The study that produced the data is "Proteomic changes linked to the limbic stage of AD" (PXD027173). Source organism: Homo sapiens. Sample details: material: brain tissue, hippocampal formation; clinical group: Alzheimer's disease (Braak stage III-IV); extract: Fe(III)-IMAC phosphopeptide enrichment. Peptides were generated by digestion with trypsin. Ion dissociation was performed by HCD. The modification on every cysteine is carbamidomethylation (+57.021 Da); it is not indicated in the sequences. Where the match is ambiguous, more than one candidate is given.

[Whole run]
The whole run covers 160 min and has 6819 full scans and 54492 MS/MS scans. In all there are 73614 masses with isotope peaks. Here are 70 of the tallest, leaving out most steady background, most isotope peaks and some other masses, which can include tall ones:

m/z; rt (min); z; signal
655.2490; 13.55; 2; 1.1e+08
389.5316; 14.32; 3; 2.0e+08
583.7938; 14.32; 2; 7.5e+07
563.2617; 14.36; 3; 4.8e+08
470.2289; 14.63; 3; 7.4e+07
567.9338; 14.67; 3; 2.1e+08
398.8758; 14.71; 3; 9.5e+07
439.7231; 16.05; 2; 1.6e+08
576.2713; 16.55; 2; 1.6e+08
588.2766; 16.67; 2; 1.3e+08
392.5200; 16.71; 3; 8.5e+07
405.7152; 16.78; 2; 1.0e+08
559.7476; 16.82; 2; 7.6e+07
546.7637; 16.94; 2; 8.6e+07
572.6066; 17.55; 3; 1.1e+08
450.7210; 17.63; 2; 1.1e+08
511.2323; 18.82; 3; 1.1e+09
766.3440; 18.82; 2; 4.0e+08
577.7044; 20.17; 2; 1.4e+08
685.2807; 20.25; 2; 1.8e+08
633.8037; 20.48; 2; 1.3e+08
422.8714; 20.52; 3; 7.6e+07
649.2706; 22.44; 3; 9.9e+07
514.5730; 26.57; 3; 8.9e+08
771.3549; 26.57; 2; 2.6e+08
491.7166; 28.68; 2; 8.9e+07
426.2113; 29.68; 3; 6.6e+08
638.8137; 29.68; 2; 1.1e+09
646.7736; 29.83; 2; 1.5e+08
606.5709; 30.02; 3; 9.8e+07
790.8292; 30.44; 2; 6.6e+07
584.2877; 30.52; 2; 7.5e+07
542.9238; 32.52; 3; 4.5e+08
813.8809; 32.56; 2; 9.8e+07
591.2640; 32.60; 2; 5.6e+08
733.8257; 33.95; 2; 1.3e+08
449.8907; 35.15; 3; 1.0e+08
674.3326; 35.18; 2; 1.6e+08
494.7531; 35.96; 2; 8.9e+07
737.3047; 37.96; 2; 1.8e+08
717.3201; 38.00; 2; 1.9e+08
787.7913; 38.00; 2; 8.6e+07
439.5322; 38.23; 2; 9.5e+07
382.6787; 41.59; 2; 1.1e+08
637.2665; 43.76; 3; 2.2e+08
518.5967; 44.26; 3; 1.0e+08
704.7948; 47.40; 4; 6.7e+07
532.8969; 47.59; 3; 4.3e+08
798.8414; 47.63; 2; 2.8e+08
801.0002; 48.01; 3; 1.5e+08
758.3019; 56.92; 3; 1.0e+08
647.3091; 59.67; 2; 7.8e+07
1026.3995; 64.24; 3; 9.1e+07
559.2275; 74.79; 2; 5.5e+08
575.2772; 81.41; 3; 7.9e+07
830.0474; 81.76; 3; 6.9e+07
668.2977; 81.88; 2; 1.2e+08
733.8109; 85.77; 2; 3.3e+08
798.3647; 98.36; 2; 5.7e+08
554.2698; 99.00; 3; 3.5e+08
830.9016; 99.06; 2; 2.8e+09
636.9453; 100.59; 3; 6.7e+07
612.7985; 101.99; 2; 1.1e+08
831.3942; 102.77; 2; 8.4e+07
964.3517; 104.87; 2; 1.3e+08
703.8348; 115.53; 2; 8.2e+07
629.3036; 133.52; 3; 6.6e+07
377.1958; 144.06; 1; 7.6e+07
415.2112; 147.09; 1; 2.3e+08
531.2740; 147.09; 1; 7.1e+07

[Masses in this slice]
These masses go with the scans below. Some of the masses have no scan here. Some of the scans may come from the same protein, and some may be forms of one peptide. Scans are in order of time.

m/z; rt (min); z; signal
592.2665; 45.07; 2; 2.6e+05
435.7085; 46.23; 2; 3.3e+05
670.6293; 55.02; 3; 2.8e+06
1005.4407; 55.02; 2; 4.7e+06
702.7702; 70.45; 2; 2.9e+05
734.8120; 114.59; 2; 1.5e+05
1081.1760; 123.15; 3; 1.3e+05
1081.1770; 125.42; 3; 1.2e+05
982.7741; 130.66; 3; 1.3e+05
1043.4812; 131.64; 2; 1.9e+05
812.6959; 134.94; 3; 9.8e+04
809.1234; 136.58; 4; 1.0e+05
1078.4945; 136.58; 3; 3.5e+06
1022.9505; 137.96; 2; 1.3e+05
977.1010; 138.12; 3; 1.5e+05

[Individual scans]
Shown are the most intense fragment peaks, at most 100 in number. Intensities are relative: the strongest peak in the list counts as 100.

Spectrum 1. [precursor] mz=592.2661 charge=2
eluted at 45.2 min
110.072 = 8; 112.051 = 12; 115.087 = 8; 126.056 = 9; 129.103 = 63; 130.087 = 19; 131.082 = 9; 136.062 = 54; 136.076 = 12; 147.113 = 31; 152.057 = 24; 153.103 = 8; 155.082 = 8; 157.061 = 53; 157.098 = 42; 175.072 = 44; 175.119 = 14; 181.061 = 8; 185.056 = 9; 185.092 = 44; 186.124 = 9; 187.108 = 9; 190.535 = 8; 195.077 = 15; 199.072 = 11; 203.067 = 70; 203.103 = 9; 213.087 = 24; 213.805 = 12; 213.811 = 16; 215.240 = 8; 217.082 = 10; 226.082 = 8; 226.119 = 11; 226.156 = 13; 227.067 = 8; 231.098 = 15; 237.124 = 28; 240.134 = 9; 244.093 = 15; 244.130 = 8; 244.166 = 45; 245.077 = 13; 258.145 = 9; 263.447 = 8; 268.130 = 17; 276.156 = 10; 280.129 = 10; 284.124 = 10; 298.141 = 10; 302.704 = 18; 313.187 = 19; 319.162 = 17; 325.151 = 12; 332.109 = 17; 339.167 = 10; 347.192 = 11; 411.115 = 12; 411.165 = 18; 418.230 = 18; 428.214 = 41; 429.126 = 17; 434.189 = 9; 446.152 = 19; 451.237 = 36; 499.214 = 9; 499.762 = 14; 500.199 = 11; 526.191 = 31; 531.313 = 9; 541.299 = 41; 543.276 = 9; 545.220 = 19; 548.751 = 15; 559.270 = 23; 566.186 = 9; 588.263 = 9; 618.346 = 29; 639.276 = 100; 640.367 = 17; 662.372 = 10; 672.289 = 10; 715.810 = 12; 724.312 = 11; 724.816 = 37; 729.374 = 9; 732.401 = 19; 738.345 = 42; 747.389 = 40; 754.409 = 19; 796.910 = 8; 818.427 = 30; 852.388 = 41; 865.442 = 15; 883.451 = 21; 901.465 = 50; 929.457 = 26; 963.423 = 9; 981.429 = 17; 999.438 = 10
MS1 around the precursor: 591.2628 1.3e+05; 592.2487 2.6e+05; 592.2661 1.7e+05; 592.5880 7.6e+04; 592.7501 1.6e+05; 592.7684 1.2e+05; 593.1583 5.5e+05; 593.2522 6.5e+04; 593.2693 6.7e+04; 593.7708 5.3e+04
Candidate: SPT[Phospho]AESLAAEK (99%)
Protein: IQ motif and SEC7 domain-containing protein 3 (IQSEC3, Q9UPP2)
Assignments:
129.103	y1-H2O
130.087	y1-NH3
147.113	y1
157.098	a2
185.092	b2
258.145	y2-H2O
268.130	b3-H3PO4
276.156	y2
339.167	b4-H3PO4
347.192	y3
418.230	y4
451.237	y9-H3PO4^2
499.762	y10-H3PO4^2
531.313	y5
543.276	prec-H3PO4^2
548.751	y10^2
566.186	b5
618.346	y6
729.374	y7-H2O
747.389	y7
818.427	y8
901.465	y9-H3PO4
981.429	y9-H2O
999.438	y9

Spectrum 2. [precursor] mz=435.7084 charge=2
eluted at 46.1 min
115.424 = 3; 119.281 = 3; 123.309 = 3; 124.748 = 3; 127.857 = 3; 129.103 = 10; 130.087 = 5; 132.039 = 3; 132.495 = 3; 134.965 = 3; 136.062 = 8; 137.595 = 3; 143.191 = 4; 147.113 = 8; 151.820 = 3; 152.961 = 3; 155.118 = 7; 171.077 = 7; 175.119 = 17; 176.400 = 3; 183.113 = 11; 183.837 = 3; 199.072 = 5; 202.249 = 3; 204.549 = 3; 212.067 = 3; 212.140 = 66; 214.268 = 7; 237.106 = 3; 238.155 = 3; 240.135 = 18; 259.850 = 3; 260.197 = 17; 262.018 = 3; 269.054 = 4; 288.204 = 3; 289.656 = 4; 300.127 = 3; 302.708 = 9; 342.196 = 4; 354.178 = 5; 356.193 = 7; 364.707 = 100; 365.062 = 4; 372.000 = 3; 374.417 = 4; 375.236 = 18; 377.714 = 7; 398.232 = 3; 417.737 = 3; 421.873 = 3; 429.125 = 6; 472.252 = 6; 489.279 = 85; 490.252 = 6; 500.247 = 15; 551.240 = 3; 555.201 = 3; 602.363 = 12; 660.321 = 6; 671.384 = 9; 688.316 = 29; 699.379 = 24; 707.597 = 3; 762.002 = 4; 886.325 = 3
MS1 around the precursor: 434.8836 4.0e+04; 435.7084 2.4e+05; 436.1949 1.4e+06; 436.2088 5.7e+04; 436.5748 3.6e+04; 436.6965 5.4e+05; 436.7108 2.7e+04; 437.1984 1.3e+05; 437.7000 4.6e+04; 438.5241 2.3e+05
Candidate: TS[Phospho]INSLR (85%) / T[Phospho]SINSLR (15%)
Positional isomers that this scan does not fully resolve.
Protein: Junctophilin-3 (JPH3, Q8WXH2)
Assignments for the leading candidate:
171.077	b2-H3PO4
175.119	y1
269.054	b2
288.204	y2
375.236	y3
472.252	y4-NH3
489.279	y4
602.363	y5
671.384	y6-H3PO4

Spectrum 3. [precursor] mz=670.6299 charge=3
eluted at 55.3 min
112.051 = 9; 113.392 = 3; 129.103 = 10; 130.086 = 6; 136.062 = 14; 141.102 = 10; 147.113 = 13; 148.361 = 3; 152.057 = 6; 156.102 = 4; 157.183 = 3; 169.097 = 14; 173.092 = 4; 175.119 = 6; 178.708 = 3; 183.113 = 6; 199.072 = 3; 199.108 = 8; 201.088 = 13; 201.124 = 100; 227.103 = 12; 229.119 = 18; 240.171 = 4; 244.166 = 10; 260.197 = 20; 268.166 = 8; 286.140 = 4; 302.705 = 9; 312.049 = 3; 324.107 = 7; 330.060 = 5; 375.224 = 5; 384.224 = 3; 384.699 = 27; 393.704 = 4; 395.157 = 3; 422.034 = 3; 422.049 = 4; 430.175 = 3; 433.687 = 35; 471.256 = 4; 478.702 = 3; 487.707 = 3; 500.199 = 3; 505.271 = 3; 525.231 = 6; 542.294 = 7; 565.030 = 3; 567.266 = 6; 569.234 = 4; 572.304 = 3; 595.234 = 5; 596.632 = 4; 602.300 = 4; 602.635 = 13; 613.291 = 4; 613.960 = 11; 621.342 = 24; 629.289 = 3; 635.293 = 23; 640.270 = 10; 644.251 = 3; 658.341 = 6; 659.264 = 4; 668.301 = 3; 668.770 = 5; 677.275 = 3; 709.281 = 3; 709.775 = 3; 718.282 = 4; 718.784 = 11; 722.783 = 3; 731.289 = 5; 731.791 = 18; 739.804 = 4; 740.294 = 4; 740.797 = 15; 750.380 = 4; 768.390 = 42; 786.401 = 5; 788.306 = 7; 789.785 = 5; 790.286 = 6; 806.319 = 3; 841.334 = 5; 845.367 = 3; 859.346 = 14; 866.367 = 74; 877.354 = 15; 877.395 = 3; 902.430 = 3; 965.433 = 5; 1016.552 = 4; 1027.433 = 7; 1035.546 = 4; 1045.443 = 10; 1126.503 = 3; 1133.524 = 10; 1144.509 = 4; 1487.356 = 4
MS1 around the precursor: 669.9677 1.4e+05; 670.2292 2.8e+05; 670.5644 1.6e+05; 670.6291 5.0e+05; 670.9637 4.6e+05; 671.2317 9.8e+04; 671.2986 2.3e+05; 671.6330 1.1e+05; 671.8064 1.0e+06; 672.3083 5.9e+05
Candidate: AETSEGSGSAPAVPEASAS[Phospho]PK (85%) / AETSEGSGSAPAVPEAS[Phospho]ASPK (10%)
Positional isomers that this scan does not fully resolve.
Protein: Methyl-CpG-binding protein 2 (MECP2, P51608)
Assignments for the leading candidate:
129.103	y1-H2O
130.086	y1-NH3
147.113	y1
173.092	a2
201.088	b2
244.166	y2
268.166	int(PAV)
384.224	y4-H3PO4
384.699	y8-H3PO4^2
433.687	y8^2
471.256	y5-H3PO4
500.199	b5-H2O
542.294	y6-H3PO4
567.266	y11^2
569.234	y5
640.270	y6
644.251	b7-H2O
768.390	y8-H3PO4
788.306	b9-H2O
806.319	b9
859.346	b10-H2O
866.367	y8
877.354	b10
965.433	y9
1027.433	b12-H2O
1035.546	y11-H3PO4
1045.443	b12
1126.503	b13-H2O
1133.524	y11
1144.509	b13

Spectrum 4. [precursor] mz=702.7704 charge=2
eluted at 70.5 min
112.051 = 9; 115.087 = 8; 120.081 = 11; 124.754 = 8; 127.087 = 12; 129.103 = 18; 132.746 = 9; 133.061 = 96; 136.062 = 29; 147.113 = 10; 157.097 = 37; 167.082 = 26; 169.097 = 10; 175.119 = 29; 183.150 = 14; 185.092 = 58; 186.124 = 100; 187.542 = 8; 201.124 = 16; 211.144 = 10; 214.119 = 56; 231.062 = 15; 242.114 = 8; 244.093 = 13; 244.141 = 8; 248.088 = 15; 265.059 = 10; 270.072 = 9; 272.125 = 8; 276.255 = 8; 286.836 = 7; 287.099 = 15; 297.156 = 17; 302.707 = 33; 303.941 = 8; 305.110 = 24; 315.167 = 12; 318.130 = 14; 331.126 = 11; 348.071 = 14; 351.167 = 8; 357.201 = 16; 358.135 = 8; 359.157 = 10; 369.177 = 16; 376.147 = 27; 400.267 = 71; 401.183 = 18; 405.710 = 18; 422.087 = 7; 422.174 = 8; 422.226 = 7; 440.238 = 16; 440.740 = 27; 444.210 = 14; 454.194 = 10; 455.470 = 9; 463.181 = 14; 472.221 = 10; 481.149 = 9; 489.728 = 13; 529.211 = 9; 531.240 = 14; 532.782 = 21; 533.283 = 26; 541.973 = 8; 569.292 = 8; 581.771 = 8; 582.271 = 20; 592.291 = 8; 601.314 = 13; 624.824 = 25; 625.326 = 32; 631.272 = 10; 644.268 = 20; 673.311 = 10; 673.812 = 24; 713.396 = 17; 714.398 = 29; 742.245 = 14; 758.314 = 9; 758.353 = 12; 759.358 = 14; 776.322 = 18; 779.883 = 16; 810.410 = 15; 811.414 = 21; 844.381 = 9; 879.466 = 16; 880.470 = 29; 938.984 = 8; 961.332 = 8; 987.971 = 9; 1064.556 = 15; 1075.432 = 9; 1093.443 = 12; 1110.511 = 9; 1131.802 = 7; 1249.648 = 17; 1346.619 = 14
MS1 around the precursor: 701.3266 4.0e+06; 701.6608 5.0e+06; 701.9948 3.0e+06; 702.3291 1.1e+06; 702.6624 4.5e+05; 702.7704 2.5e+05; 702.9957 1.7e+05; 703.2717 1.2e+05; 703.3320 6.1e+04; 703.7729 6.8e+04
Candidate: NVTESPS[Phospho]FSAGDN (85%) / NVTES[Phospho]PSFSAGDN (10%) / NVTESPSFS[Phospho]AGDN (5%)
Positional isomers that this scan does not fully resolve.
Protein: Myelin-associated glycoprotein (MAG, P20916)
Assignments for the leading candidate:
120.081	immonium F
133.061	y1
186.124	a2
214.119	b2
231.062	y2-NH3
244.093	int(AGD)
248.088	y2
287.099	y3-H2O
297.156	b3-H2O
305.110	y3
315.167	b3
318.130	int(TES)
331.126	int(SAGD)
358.135	y4-H2O
376.147	y4
444.210	b4
463.181	y5
531.240	b5
776.322	y8-H3PO4
844.381	b8-H3PO4
961.332	y9
1093.443	y11-H3PO4

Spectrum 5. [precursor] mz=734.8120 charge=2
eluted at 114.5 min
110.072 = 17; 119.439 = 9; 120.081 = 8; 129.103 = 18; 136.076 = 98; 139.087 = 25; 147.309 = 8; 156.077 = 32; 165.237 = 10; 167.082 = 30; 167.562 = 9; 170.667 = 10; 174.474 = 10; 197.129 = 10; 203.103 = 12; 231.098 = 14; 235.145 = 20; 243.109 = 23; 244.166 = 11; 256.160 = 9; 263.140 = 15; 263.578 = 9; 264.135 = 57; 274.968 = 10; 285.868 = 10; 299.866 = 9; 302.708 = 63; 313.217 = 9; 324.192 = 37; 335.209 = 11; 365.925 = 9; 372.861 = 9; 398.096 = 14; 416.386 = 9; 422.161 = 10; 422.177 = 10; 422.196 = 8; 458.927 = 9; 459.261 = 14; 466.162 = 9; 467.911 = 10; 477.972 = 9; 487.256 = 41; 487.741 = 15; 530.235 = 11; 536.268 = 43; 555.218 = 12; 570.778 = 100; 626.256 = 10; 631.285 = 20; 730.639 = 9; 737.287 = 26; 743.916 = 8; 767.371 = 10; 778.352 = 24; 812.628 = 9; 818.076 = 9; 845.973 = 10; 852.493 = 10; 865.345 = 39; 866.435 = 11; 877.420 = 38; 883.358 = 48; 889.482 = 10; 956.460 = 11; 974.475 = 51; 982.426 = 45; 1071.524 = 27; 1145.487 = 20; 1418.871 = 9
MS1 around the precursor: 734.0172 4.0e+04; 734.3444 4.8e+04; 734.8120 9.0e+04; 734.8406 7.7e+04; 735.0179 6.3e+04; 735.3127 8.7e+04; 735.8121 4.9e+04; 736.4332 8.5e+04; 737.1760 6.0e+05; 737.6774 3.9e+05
Candidate: TES[Phospho]PPVFTWTSH (99%)
Protein: Junctophilin-3 (JPH3, Q8WXH2)
Assignments:
110.072	immonium H
120.081	immonium F
156.077	y1
203.103	a2
231.098	b2
243.109	y2
398.096	b3
487.741	y8^2
530.235	y4
536.268	y9^2
570.778	y10-H3PO4^2
631.285	y5
778.352	y6
877.420	y7
956.460	y8-H2O
974.475	y8
1071.524	y9

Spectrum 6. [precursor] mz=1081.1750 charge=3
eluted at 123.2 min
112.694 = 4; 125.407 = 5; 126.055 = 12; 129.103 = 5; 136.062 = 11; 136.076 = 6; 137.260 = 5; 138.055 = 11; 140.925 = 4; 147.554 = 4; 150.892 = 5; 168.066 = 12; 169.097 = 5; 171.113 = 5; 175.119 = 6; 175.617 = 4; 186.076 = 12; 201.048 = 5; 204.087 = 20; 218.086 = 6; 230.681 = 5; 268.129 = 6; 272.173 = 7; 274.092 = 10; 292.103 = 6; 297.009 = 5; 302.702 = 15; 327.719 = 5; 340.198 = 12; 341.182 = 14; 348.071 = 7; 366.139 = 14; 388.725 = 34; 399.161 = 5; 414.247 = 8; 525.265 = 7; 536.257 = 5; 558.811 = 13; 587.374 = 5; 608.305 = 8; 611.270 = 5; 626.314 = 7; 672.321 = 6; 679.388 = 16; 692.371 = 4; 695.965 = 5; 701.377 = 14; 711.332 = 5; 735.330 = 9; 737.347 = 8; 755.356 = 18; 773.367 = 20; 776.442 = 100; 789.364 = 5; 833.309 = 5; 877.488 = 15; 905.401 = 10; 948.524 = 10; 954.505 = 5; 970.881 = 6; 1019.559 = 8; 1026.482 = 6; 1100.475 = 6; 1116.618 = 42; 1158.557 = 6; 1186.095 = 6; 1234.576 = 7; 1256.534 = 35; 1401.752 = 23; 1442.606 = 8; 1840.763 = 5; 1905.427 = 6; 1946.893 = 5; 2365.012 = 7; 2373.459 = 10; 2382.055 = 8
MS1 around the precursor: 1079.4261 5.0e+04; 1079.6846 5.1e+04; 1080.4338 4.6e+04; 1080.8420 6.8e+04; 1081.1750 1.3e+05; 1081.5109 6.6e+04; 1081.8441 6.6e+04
Candidate: GTTPSDLTPDDS[Phospho]PLQSFPTSPAATPPPAPAAR via the M+1 peak (65%) / GTTPSDLTPDDSPLQS[Phospho]FPTSPAATPPPAPAAR via the M+1 peak (20%)
Positional isomers that this scan does not fully resolve.
Protein: Junctophilin-3 (JPH3, Q8WXH2)
Assignments for the leading candidate:
169.097	int(PA)
175.119	y1
340.198	y7^2
341.182	int(PAAT)
388.725	y8^2
414.247	y4
525.265	int(PTSPAA)
558.811	y12^2
672.321	b7
679.388	y7
692.371	y15-H2O^2
701.377	y15^2
755.356	b8-H2O
773.367	b8
776.442	y8
877.488	y9
948.524	y10
1019.559	y11
1100.475	b11
1116.618	y12
1234.576	y24^2
1401.752	y15

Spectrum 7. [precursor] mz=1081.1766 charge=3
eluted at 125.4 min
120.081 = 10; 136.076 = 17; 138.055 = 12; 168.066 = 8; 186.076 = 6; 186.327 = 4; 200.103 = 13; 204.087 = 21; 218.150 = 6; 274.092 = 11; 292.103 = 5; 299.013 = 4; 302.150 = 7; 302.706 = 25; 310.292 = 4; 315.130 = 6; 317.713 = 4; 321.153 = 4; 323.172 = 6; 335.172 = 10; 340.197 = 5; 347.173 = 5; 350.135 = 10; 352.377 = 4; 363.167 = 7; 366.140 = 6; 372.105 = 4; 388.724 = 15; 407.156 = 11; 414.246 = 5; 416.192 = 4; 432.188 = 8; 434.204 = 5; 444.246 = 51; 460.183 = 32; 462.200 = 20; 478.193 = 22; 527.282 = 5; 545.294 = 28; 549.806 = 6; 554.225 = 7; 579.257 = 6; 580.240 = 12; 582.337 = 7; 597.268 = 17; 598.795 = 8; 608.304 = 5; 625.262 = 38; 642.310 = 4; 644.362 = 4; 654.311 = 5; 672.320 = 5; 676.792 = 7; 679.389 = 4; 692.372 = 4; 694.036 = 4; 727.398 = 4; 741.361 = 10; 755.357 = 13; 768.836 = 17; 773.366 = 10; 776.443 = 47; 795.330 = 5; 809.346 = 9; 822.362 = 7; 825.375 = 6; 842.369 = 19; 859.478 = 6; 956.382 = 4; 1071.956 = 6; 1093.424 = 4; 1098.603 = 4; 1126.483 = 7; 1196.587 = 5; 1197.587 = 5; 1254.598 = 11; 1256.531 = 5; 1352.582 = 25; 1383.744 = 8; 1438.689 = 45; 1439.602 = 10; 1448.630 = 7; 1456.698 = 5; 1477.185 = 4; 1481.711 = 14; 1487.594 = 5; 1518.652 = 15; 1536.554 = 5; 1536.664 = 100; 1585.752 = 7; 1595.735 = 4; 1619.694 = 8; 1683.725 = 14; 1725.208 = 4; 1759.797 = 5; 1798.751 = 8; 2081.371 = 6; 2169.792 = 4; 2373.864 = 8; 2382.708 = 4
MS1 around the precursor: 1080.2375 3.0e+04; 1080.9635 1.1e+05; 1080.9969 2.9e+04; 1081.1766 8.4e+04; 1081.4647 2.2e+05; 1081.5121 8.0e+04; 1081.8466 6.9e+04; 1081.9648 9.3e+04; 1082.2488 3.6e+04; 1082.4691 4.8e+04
Candidate: GTTPSDLTPDDSPLQSFPTSPAAT[Phospho]PPPAPAAR via the M+1 peak (90%)
Protein: Junctophilin-3 (JPH3, Q8WXH2)
Assignments:
120.081	immonium F
340.197	y7^2
388.724	y8^2
414.246	y4
549.806	y12-H3PO4^2
582.337	y6
598.795	y12^2
642.310	y13^2
654.311	b7-H2O
672.320	b7
679.389	y7
692.372	y15-H3PO4^2
741.361	y15^2
755.357	b8-H2O
773.366	b8
776.443	y8
859.478	y9-H3PO4
1098.603	y12-H3PO4
1196.587	y12
1197.587	y12+i
1383.744	y15-H3PO4
1481.711	y15
1759.797	b17

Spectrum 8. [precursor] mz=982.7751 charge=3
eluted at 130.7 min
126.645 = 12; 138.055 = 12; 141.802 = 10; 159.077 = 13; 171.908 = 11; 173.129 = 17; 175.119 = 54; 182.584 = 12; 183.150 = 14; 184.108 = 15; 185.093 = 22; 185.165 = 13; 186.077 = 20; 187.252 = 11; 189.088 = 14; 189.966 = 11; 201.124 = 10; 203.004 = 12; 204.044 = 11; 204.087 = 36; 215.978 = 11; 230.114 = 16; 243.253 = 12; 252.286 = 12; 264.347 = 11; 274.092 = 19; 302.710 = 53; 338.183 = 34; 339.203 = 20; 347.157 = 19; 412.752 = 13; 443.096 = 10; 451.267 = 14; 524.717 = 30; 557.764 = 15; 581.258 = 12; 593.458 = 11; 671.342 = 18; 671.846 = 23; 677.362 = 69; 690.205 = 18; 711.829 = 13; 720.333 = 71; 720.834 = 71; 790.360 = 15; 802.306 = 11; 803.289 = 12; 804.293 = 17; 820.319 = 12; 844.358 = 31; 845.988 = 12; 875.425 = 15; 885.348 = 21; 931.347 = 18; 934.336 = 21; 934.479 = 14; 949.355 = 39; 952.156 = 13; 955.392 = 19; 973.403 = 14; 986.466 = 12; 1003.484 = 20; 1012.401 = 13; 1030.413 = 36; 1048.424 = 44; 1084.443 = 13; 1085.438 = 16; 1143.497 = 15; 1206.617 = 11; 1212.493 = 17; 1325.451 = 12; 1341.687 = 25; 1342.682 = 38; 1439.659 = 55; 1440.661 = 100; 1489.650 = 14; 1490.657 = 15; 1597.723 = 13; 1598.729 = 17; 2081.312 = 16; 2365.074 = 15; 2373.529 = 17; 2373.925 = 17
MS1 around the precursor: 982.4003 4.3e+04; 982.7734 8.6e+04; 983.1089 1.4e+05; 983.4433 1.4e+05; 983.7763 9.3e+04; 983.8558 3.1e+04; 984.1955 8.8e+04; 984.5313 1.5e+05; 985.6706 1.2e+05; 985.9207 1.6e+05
Candidate: QTSCDDIEVLSTGTPLQQES[Phospho]PELYR (99%)
Protein: Junctophilin-3 (JPH3, Q8WXH2)
Assignments:
159.077	int(TG)
173.129	int(LS-CO)
175.119	y1
189.088	int(TS)
201.124	int(LS)
230.114	b2
338.183	y2
339.203	int(PLQ)
347.157	int(STGT)
451.267	y3
671.342	y11-H3PO4^2
671.846	y11-H3PO4^2+i
677.362	y5
690.205	b6-NH3
720.333	y11^2
720.834	y11^2+i
790.360	y13-H2O^2
802.306	b7-H2O
803.289	b7-NH3
820.319	b7
844.358	y6
875.425	y7-H3PO4
931.347	b8-H2O
949.355	b8
955.392	y7-H2O
973.403	y7
1003.484	y8-H3PO4
1030.413	b9-H2O
1048.424	b9
1084.443	y8-NH3
1085.438	y8-NH3+i
1143.497	b10-H2O
1212.493	y9-NH3
1341.687	y11-H3PO4
1342.682	y11-H3PO4+i
1439.659	y11
1489.650	b14-H2O
1490.657	b14-H2O+i
1597.723	y13
1598.729	y13+i

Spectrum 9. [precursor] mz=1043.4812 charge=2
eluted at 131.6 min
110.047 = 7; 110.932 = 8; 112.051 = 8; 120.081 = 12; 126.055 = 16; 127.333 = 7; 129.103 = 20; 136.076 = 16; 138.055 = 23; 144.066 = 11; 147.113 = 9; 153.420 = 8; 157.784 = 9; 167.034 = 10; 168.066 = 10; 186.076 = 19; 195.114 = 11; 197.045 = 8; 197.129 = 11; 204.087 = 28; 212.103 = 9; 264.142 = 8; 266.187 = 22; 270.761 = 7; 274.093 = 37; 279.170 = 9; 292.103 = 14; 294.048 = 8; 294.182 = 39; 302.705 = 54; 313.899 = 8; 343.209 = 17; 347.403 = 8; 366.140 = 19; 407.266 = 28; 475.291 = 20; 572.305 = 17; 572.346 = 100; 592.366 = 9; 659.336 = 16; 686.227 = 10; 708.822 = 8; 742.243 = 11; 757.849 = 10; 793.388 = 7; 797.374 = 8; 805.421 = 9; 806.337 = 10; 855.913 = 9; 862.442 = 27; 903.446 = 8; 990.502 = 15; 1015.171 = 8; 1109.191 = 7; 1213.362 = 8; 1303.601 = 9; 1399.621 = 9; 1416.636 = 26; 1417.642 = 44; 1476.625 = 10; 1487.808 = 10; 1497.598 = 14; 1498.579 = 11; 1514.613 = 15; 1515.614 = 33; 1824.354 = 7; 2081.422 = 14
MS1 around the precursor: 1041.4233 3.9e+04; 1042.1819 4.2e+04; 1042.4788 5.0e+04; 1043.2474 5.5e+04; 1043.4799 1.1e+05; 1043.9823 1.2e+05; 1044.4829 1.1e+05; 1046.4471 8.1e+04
Candidate: KNVTESPSFS[Phospho]AGDNPPVLF (80%) / KNVTESPS[Phospho]FSAGDNPPVLF (10%)
Positional isomers that this scan does not fully resolve.
Protein: Myelin-associated glycoprotein (MAG, P20916)
Assignments for the leading candidate:
120.081	immonium F
279.170	y2
294.182	int(PPV)
407.266	int(PPVL)
475.291	y4
572.305	b5
572.346	y5
659.336	b6
708.822	b14-H3PO4^2
806.337	b15^2
1416.636	b14-H3PO4
1417.642	b14-H3PO4+i
1497.598	b14-NH3
1514.613	b14

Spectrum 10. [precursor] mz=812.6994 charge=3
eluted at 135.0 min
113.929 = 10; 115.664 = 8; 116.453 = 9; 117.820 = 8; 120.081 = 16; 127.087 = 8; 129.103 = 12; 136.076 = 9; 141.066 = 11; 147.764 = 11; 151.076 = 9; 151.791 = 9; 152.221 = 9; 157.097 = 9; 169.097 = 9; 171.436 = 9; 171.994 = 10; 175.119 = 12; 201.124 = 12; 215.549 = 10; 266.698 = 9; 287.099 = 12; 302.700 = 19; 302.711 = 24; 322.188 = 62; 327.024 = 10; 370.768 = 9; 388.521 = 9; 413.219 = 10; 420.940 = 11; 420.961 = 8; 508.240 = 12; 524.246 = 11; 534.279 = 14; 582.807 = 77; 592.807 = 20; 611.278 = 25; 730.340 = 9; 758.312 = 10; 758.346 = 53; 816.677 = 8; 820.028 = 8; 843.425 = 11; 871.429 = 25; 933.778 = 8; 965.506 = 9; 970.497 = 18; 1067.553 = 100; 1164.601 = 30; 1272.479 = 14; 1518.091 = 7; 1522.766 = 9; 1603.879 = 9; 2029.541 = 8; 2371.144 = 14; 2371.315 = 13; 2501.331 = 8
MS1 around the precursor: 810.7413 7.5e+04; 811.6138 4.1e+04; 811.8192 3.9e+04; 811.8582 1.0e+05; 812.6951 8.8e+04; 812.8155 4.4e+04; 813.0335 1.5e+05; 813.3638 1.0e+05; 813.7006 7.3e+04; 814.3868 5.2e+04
Candidate: VTES[Phospho]PSFSAGDNPPVLFSSDFR (75%) / VTESPS[Phospho]FSAGDNPPVLFSSDFR (15%) / VTESPSFS[Phospho]AGDNPPVLFSSDFR (5%)
Positional isomers that this scan does not fully resolve.
Protein: Myelin-associated glycoprotein (MAG, P20916)
Assignments for the leading candidate:
120.081	immonium F
175.119	y1
201.124	b2
287.099	int(GDN)
322.188	y2
524.246	y4
534.279	y9^2
582.807	y10^2
611.278	y5
730.340	b7-H3PO4
758.346	y6
871.429	y7
970.497	y8
1067.553	y9
1164.601	y10
1272.479	b12

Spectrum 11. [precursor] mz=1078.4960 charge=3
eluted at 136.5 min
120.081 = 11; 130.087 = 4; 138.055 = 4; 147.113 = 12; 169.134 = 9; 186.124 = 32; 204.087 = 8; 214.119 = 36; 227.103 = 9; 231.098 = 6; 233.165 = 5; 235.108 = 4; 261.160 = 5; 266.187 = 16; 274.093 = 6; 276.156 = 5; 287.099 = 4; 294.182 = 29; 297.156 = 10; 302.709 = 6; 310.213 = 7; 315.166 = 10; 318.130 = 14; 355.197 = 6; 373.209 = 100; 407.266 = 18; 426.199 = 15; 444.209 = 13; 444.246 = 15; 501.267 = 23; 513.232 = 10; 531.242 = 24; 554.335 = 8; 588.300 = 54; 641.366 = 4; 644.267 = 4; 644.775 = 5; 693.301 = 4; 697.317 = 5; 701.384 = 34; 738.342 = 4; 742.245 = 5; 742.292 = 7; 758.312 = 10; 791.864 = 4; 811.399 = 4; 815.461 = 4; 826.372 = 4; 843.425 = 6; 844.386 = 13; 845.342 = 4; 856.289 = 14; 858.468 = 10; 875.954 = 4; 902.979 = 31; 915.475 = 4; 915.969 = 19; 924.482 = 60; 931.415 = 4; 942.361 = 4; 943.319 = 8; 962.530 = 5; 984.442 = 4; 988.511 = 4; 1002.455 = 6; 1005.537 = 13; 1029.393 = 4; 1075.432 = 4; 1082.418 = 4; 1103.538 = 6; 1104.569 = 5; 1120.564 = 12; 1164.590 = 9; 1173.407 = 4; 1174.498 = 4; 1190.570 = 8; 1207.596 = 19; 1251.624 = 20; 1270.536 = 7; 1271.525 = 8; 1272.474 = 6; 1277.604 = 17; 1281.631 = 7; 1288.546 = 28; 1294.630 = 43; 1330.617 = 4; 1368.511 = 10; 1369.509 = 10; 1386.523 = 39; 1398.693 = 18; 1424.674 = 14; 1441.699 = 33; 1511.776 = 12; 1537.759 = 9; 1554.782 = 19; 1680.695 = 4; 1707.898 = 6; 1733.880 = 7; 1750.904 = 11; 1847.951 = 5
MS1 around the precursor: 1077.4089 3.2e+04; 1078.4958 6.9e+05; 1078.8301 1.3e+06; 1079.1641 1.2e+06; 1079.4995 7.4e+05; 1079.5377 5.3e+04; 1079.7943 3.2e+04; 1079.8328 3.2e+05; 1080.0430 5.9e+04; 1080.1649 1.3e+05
Candidate: NVTESPS[Phospho]FSAGDNPPVLFSSDFRISGAPEK via the M+1 peak (80%) / NVTESPSFS[Phospho]AGDNPPVLFSSDFRISGAPEK via the M+1 peak (10%) / NVTES[Phospho]PSFSAGDNPPVLFSSDFRISGAPEK via the M+1 peak (10%)
Positional isomers that this scan does not fully resolve.
Protein: Myelin-associated glycoprotein (MAG, P20916)
Assignments for the leading candidate:
120.081	immonium F
130.087	y1-NH3
147.113	y1
186.124	a2
214.119	b2
227.103	int(PE)
231.098	int(TE)
233.165	int(LF-CO)
235.108	int(FS)
261.160	int(LF)
276.156	y2
287.099	int(GDN)
294.182	int(PPV)
297.156	b3-H2O
310.213	int(PVL)
315.166	b3
318.130	int(TES)
355.197	y3-H2O
373.209	y3
407.266	int(PPVL)
426.199	b4-H2O
444.209	b4
444.246	y4
501.267	y5
513.232	b5-H2O
531.242	b5
554.335	int(PPVLF)
588.300	y6
641.366	int(PPVLFS)
697.317	b7-H3PO4
701.384	y7
844.386	b8-H3PO4
915.475	y17-NH3^2
931.415	b9-H3PO4
942.361	b8
1002.455	b10-H3PO4
1029.393	b9
1082.418	b10-H2O
1174.498	b12-H3PO4
1272.474	b12
1288.546	b13-H3PO4
1368.511	b13-H2O
1369.509	b13-H2O+i
1386.523	b13

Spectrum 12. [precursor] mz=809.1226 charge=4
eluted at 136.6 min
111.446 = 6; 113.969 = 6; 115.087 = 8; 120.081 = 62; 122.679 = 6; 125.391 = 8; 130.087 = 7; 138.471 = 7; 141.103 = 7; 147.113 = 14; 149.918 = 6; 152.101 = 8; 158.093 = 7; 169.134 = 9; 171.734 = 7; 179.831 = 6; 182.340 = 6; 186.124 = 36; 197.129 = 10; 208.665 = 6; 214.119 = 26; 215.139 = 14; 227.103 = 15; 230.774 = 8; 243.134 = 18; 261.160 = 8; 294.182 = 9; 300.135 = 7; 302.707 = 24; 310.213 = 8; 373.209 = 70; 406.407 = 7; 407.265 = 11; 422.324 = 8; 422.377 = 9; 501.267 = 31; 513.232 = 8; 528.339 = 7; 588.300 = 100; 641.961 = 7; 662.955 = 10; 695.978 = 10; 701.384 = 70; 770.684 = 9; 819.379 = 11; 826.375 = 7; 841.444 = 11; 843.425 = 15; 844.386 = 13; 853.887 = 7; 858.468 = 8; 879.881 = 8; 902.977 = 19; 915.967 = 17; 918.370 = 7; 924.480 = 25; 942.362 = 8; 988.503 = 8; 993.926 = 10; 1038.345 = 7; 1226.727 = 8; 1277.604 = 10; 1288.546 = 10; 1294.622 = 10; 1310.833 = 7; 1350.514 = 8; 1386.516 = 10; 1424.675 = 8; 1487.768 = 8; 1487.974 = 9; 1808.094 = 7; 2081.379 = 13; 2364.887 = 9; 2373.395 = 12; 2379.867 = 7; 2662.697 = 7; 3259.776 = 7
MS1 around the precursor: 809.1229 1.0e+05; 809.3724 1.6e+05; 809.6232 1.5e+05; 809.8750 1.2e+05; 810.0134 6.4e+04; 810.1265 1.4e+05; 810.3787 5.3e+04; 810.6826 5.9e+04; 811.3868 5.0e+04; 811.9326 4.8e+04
Candidate: NVTES[Phospho]PSFSAGDNPPVLFSSDFRISGAPEK via the M+1 peak (65%) / NVT[Phospho]ESPSFSAGDN[Deamidated]PPVLFSSDFRISGAPEK (10%) / NVT[Phospho]ESPSFSAGDNPPVLFSSDFRISGAPEK via the M+1 peak (5%) / NVTESPS[Phospho]FSAGDNPPVLFSSDFRISGAPEK via the M+1 peak (5%)
Protein: Myelin-associated glycoprotein (MAG, P20916)
Assignments for the leading candidate:
120.081	immonium F
130.087	y1-NH3
147.113	y1
169.134	int(PV-CO)
186.124	a2
197.129	int(PV)
214.119	b2
227.103	int(PE)
261.160	int(LF)
294.182	int(PPV)
310.213	int(PVL)
373.209	y3
407.265	int(PPVL)
501.267	y5
513.232	b5-H3PO4
588.300	y6
701.384	y7
844.386	b8-H3PO4
942.362	b8
1288.546	b13-H3PO4
1386.516	b13

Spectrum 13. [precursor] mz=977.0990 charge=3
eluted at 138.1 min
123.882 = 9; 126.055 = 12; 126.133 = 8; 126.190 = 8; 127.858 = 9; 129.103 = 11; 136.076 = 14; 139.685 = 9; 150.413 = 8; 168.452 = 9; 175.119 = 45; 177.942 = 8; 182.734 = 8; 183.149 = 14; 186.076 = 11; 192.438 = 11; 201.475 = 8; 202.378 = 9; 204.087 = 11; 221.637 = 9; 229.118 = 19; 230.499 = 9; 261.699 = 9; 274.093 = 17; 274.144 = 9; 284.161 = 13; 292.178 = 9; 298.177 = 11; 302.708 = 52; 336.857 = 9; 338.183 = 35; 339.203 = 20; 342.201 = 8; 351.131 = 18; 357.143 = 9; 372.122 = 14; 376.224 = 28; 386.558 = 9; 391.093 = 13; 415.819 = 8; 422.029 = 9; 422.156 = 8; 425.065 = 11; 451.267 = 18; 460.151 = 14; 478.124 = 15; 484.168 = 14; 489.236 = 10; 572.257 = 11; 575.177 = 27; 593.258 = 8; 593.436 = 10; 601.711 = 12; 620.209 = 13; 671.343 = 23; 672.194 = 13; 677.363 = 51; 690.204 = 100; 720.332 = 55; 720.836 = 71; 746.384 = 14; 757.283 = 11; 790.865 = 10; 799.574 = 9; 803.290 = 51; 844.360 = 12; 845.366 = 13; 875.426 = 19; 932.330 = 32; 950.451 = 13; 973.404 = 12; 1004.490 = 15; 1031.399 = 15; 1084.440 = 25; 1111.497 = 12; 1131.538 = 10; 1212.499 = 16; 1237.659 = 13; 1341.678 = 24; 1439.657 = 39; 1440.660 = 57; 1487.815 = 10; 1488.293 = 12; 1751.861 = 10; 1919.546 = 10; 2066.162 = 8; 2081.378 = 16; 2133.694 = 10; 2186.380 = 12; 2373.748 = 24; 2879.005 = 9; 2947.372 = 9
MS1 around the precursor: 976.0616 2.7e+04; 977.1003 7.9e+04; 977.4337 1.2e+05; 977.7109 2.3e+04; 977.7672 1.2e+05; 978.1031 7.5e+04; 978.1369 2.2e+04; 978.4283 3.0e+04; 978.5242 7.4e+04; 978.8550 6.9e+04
Compared with scan 8, this peptide measures about 17.03 Da lighter. Recurring here: that scan's y1, y2, y3, y5, y6, y7, y11 and y11^2. Moved by the same mass: scan 8's b7 to 803.290, b8 to 932.330, b9 to 1031.399.
Candidate: [Gln->pyro-Glu]-QTSCDDIEVLSTGTPLQQES[Phospho]PELYR (99%)
Protein: Junctophilin-3 (JPH3, Q8WXH2)
Assignments:
136.076	immonium Y
175.119	y1
229.118	int(DI)
338.183	y2
339.203	int(PLQ)
342.201	int(IEV)
391.093	int(CDD)
451.267	y3
460.151	b4
478.124	int(SCDD)
575.177	b5
671.343	y11-H3PO4^2
672.194	b6-H2O
677.363	y5
690.204	b6
720.332	y11^2
720.836	y11^2+i
746.384	y6-H3PO4
803.290	b7
844.360	y6
845.366	y6+i
875.426	y7-H3PO4
932.330	b8
973.404	y7
1031.399	b9
1084.440	y8-NH3
1131.538	y9-H3PO4
1212.499	y9-NH3
1341.678	y11-H3PO4
1439.657	y11
1440.660	y11+i

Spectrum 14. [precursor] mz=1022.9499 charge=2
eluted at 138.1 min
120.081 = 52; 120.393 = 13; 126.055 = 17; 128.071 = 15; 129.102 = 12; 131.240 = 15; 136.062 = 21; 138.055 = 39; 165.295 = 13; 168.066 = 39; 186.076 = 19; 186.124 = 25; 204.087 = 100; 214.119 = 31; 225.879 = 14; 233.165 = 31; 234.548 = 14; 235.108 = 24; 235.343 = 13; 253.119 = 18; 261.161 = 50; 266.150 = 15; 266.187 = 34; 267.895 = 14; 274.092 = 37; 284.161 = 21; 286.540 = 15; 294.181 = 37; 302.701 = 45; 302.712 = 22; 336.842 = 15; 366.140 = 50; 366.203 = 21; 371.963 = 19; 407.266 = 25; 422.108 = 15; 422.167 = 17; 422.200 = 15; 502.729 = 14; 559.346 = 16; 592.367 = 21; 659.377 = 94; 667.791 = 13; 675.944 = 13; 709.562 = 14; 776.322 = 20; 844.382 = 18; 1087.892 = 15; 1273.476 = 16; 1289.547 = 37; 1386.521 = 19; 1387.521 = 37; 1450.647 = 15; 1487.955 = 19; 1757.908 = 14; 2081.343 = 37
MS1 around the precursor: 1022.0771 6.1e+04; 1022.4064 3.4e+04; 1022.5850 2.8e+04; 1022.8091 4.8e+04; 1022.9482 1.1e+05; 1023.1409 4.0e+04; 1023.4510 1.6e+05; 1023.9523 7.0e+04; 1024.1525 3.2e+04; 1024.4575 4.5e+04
Candidate: NVTES[Phospho]PSFSAGDNPPVLFS (55%) / NVTESPS[Phospho]FSAGDNPPVLFS (15%) / NVTESPSFS[Phospho]AGDNPPVLFS (10%)
Positional isomers that this scan does not fully resolve.
Protein: Myelin-associated glycoprotein (MAG, P20916)
Assignments for the leading candidate:
120.081	immonium F
186.124	a2
214.119	b2
235.108	y2-H2O
253.119	y2
294.181	int(PPV)
366.203	y3
407.266	int(PPVL)
659.377	y6
844.382	b8-H3PO4
1386.521	b13

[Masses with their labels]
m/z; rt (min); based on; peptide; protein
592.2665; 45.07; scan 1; SPT[Phospho]AESLAAEK; IQSEC3
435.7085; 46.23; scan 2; TS[Phospho]INSLR (site uncertain); JPH3
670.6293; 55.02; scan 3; AETSEGSGSAPAVPEASAS[Phospho]PK (site uncertain); MECP2
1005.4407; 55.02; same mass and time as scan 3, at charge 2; AETSEGSGSAPAVPEASAS[Phospho]PK (site uncertain); MECP2
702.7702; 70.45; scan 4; NVTESPS[Phospho]FSAGDN (site uncertain); MAG
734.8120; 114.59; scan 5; TES[Phospho]PPVFTWTSH; JPH3
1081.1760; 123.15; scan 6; GTTPSDLTPDDS[Phospho]PLQSFPTSPAATPPPAPAAR via the M+1 peak (site uncertain); JPH3
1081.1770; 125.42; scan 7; GTTPSDLTPDDSPLQSFPTSPAAT[Phospho]PPPAPAAR via the M+1 peak; JPH3
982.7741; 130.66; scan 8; QTSCDDIEVLSTGTPLQQES[Phospho]PELYR; JPH3
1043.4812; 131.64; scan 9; KNVTESPSFS[Phospho]AGDNPPVLF (site uncertain); MAG
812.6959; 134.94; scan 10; VTES[Phospho]PSFSAGDNPPVLFSSDFR (site uncertain); MAG
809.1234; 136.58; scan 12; NVTES[Phospho]PSFSAGDNPPVLFSSDFRISGAPEK via the M+1 peak (modification uncertain); MAG
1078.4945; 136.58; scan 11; NVTESPS[Phospho]FSAGDNPPVLFSSDFRISGAPEK via the M+1 peak (site uncertain); MAG
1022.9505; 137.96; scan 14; NVTES[Phospho]PSFSAGDNPPVLFS (site uncertain); MAG
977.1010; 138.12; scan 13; [Gln->pyro-Glu]-QTSCDDIEVLSTGTPLQQES[Phospho]PELYR; JPH3

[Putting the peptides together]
- Scans 2, 5, 6, 7, 8 and 13: 4 peptides of Junctophilin-3 (JPH3, Q8WXH2). These scans cover residues 162-168, 438-462, 464-495 and 576-587 of its 748 residues.
- Scans 4, 9, 10, 11, 12 and 14: 5 peptides of Myelin-associated glycoprotein (MAG, P20916). These scans cover residues 540-570 of its 626 residues.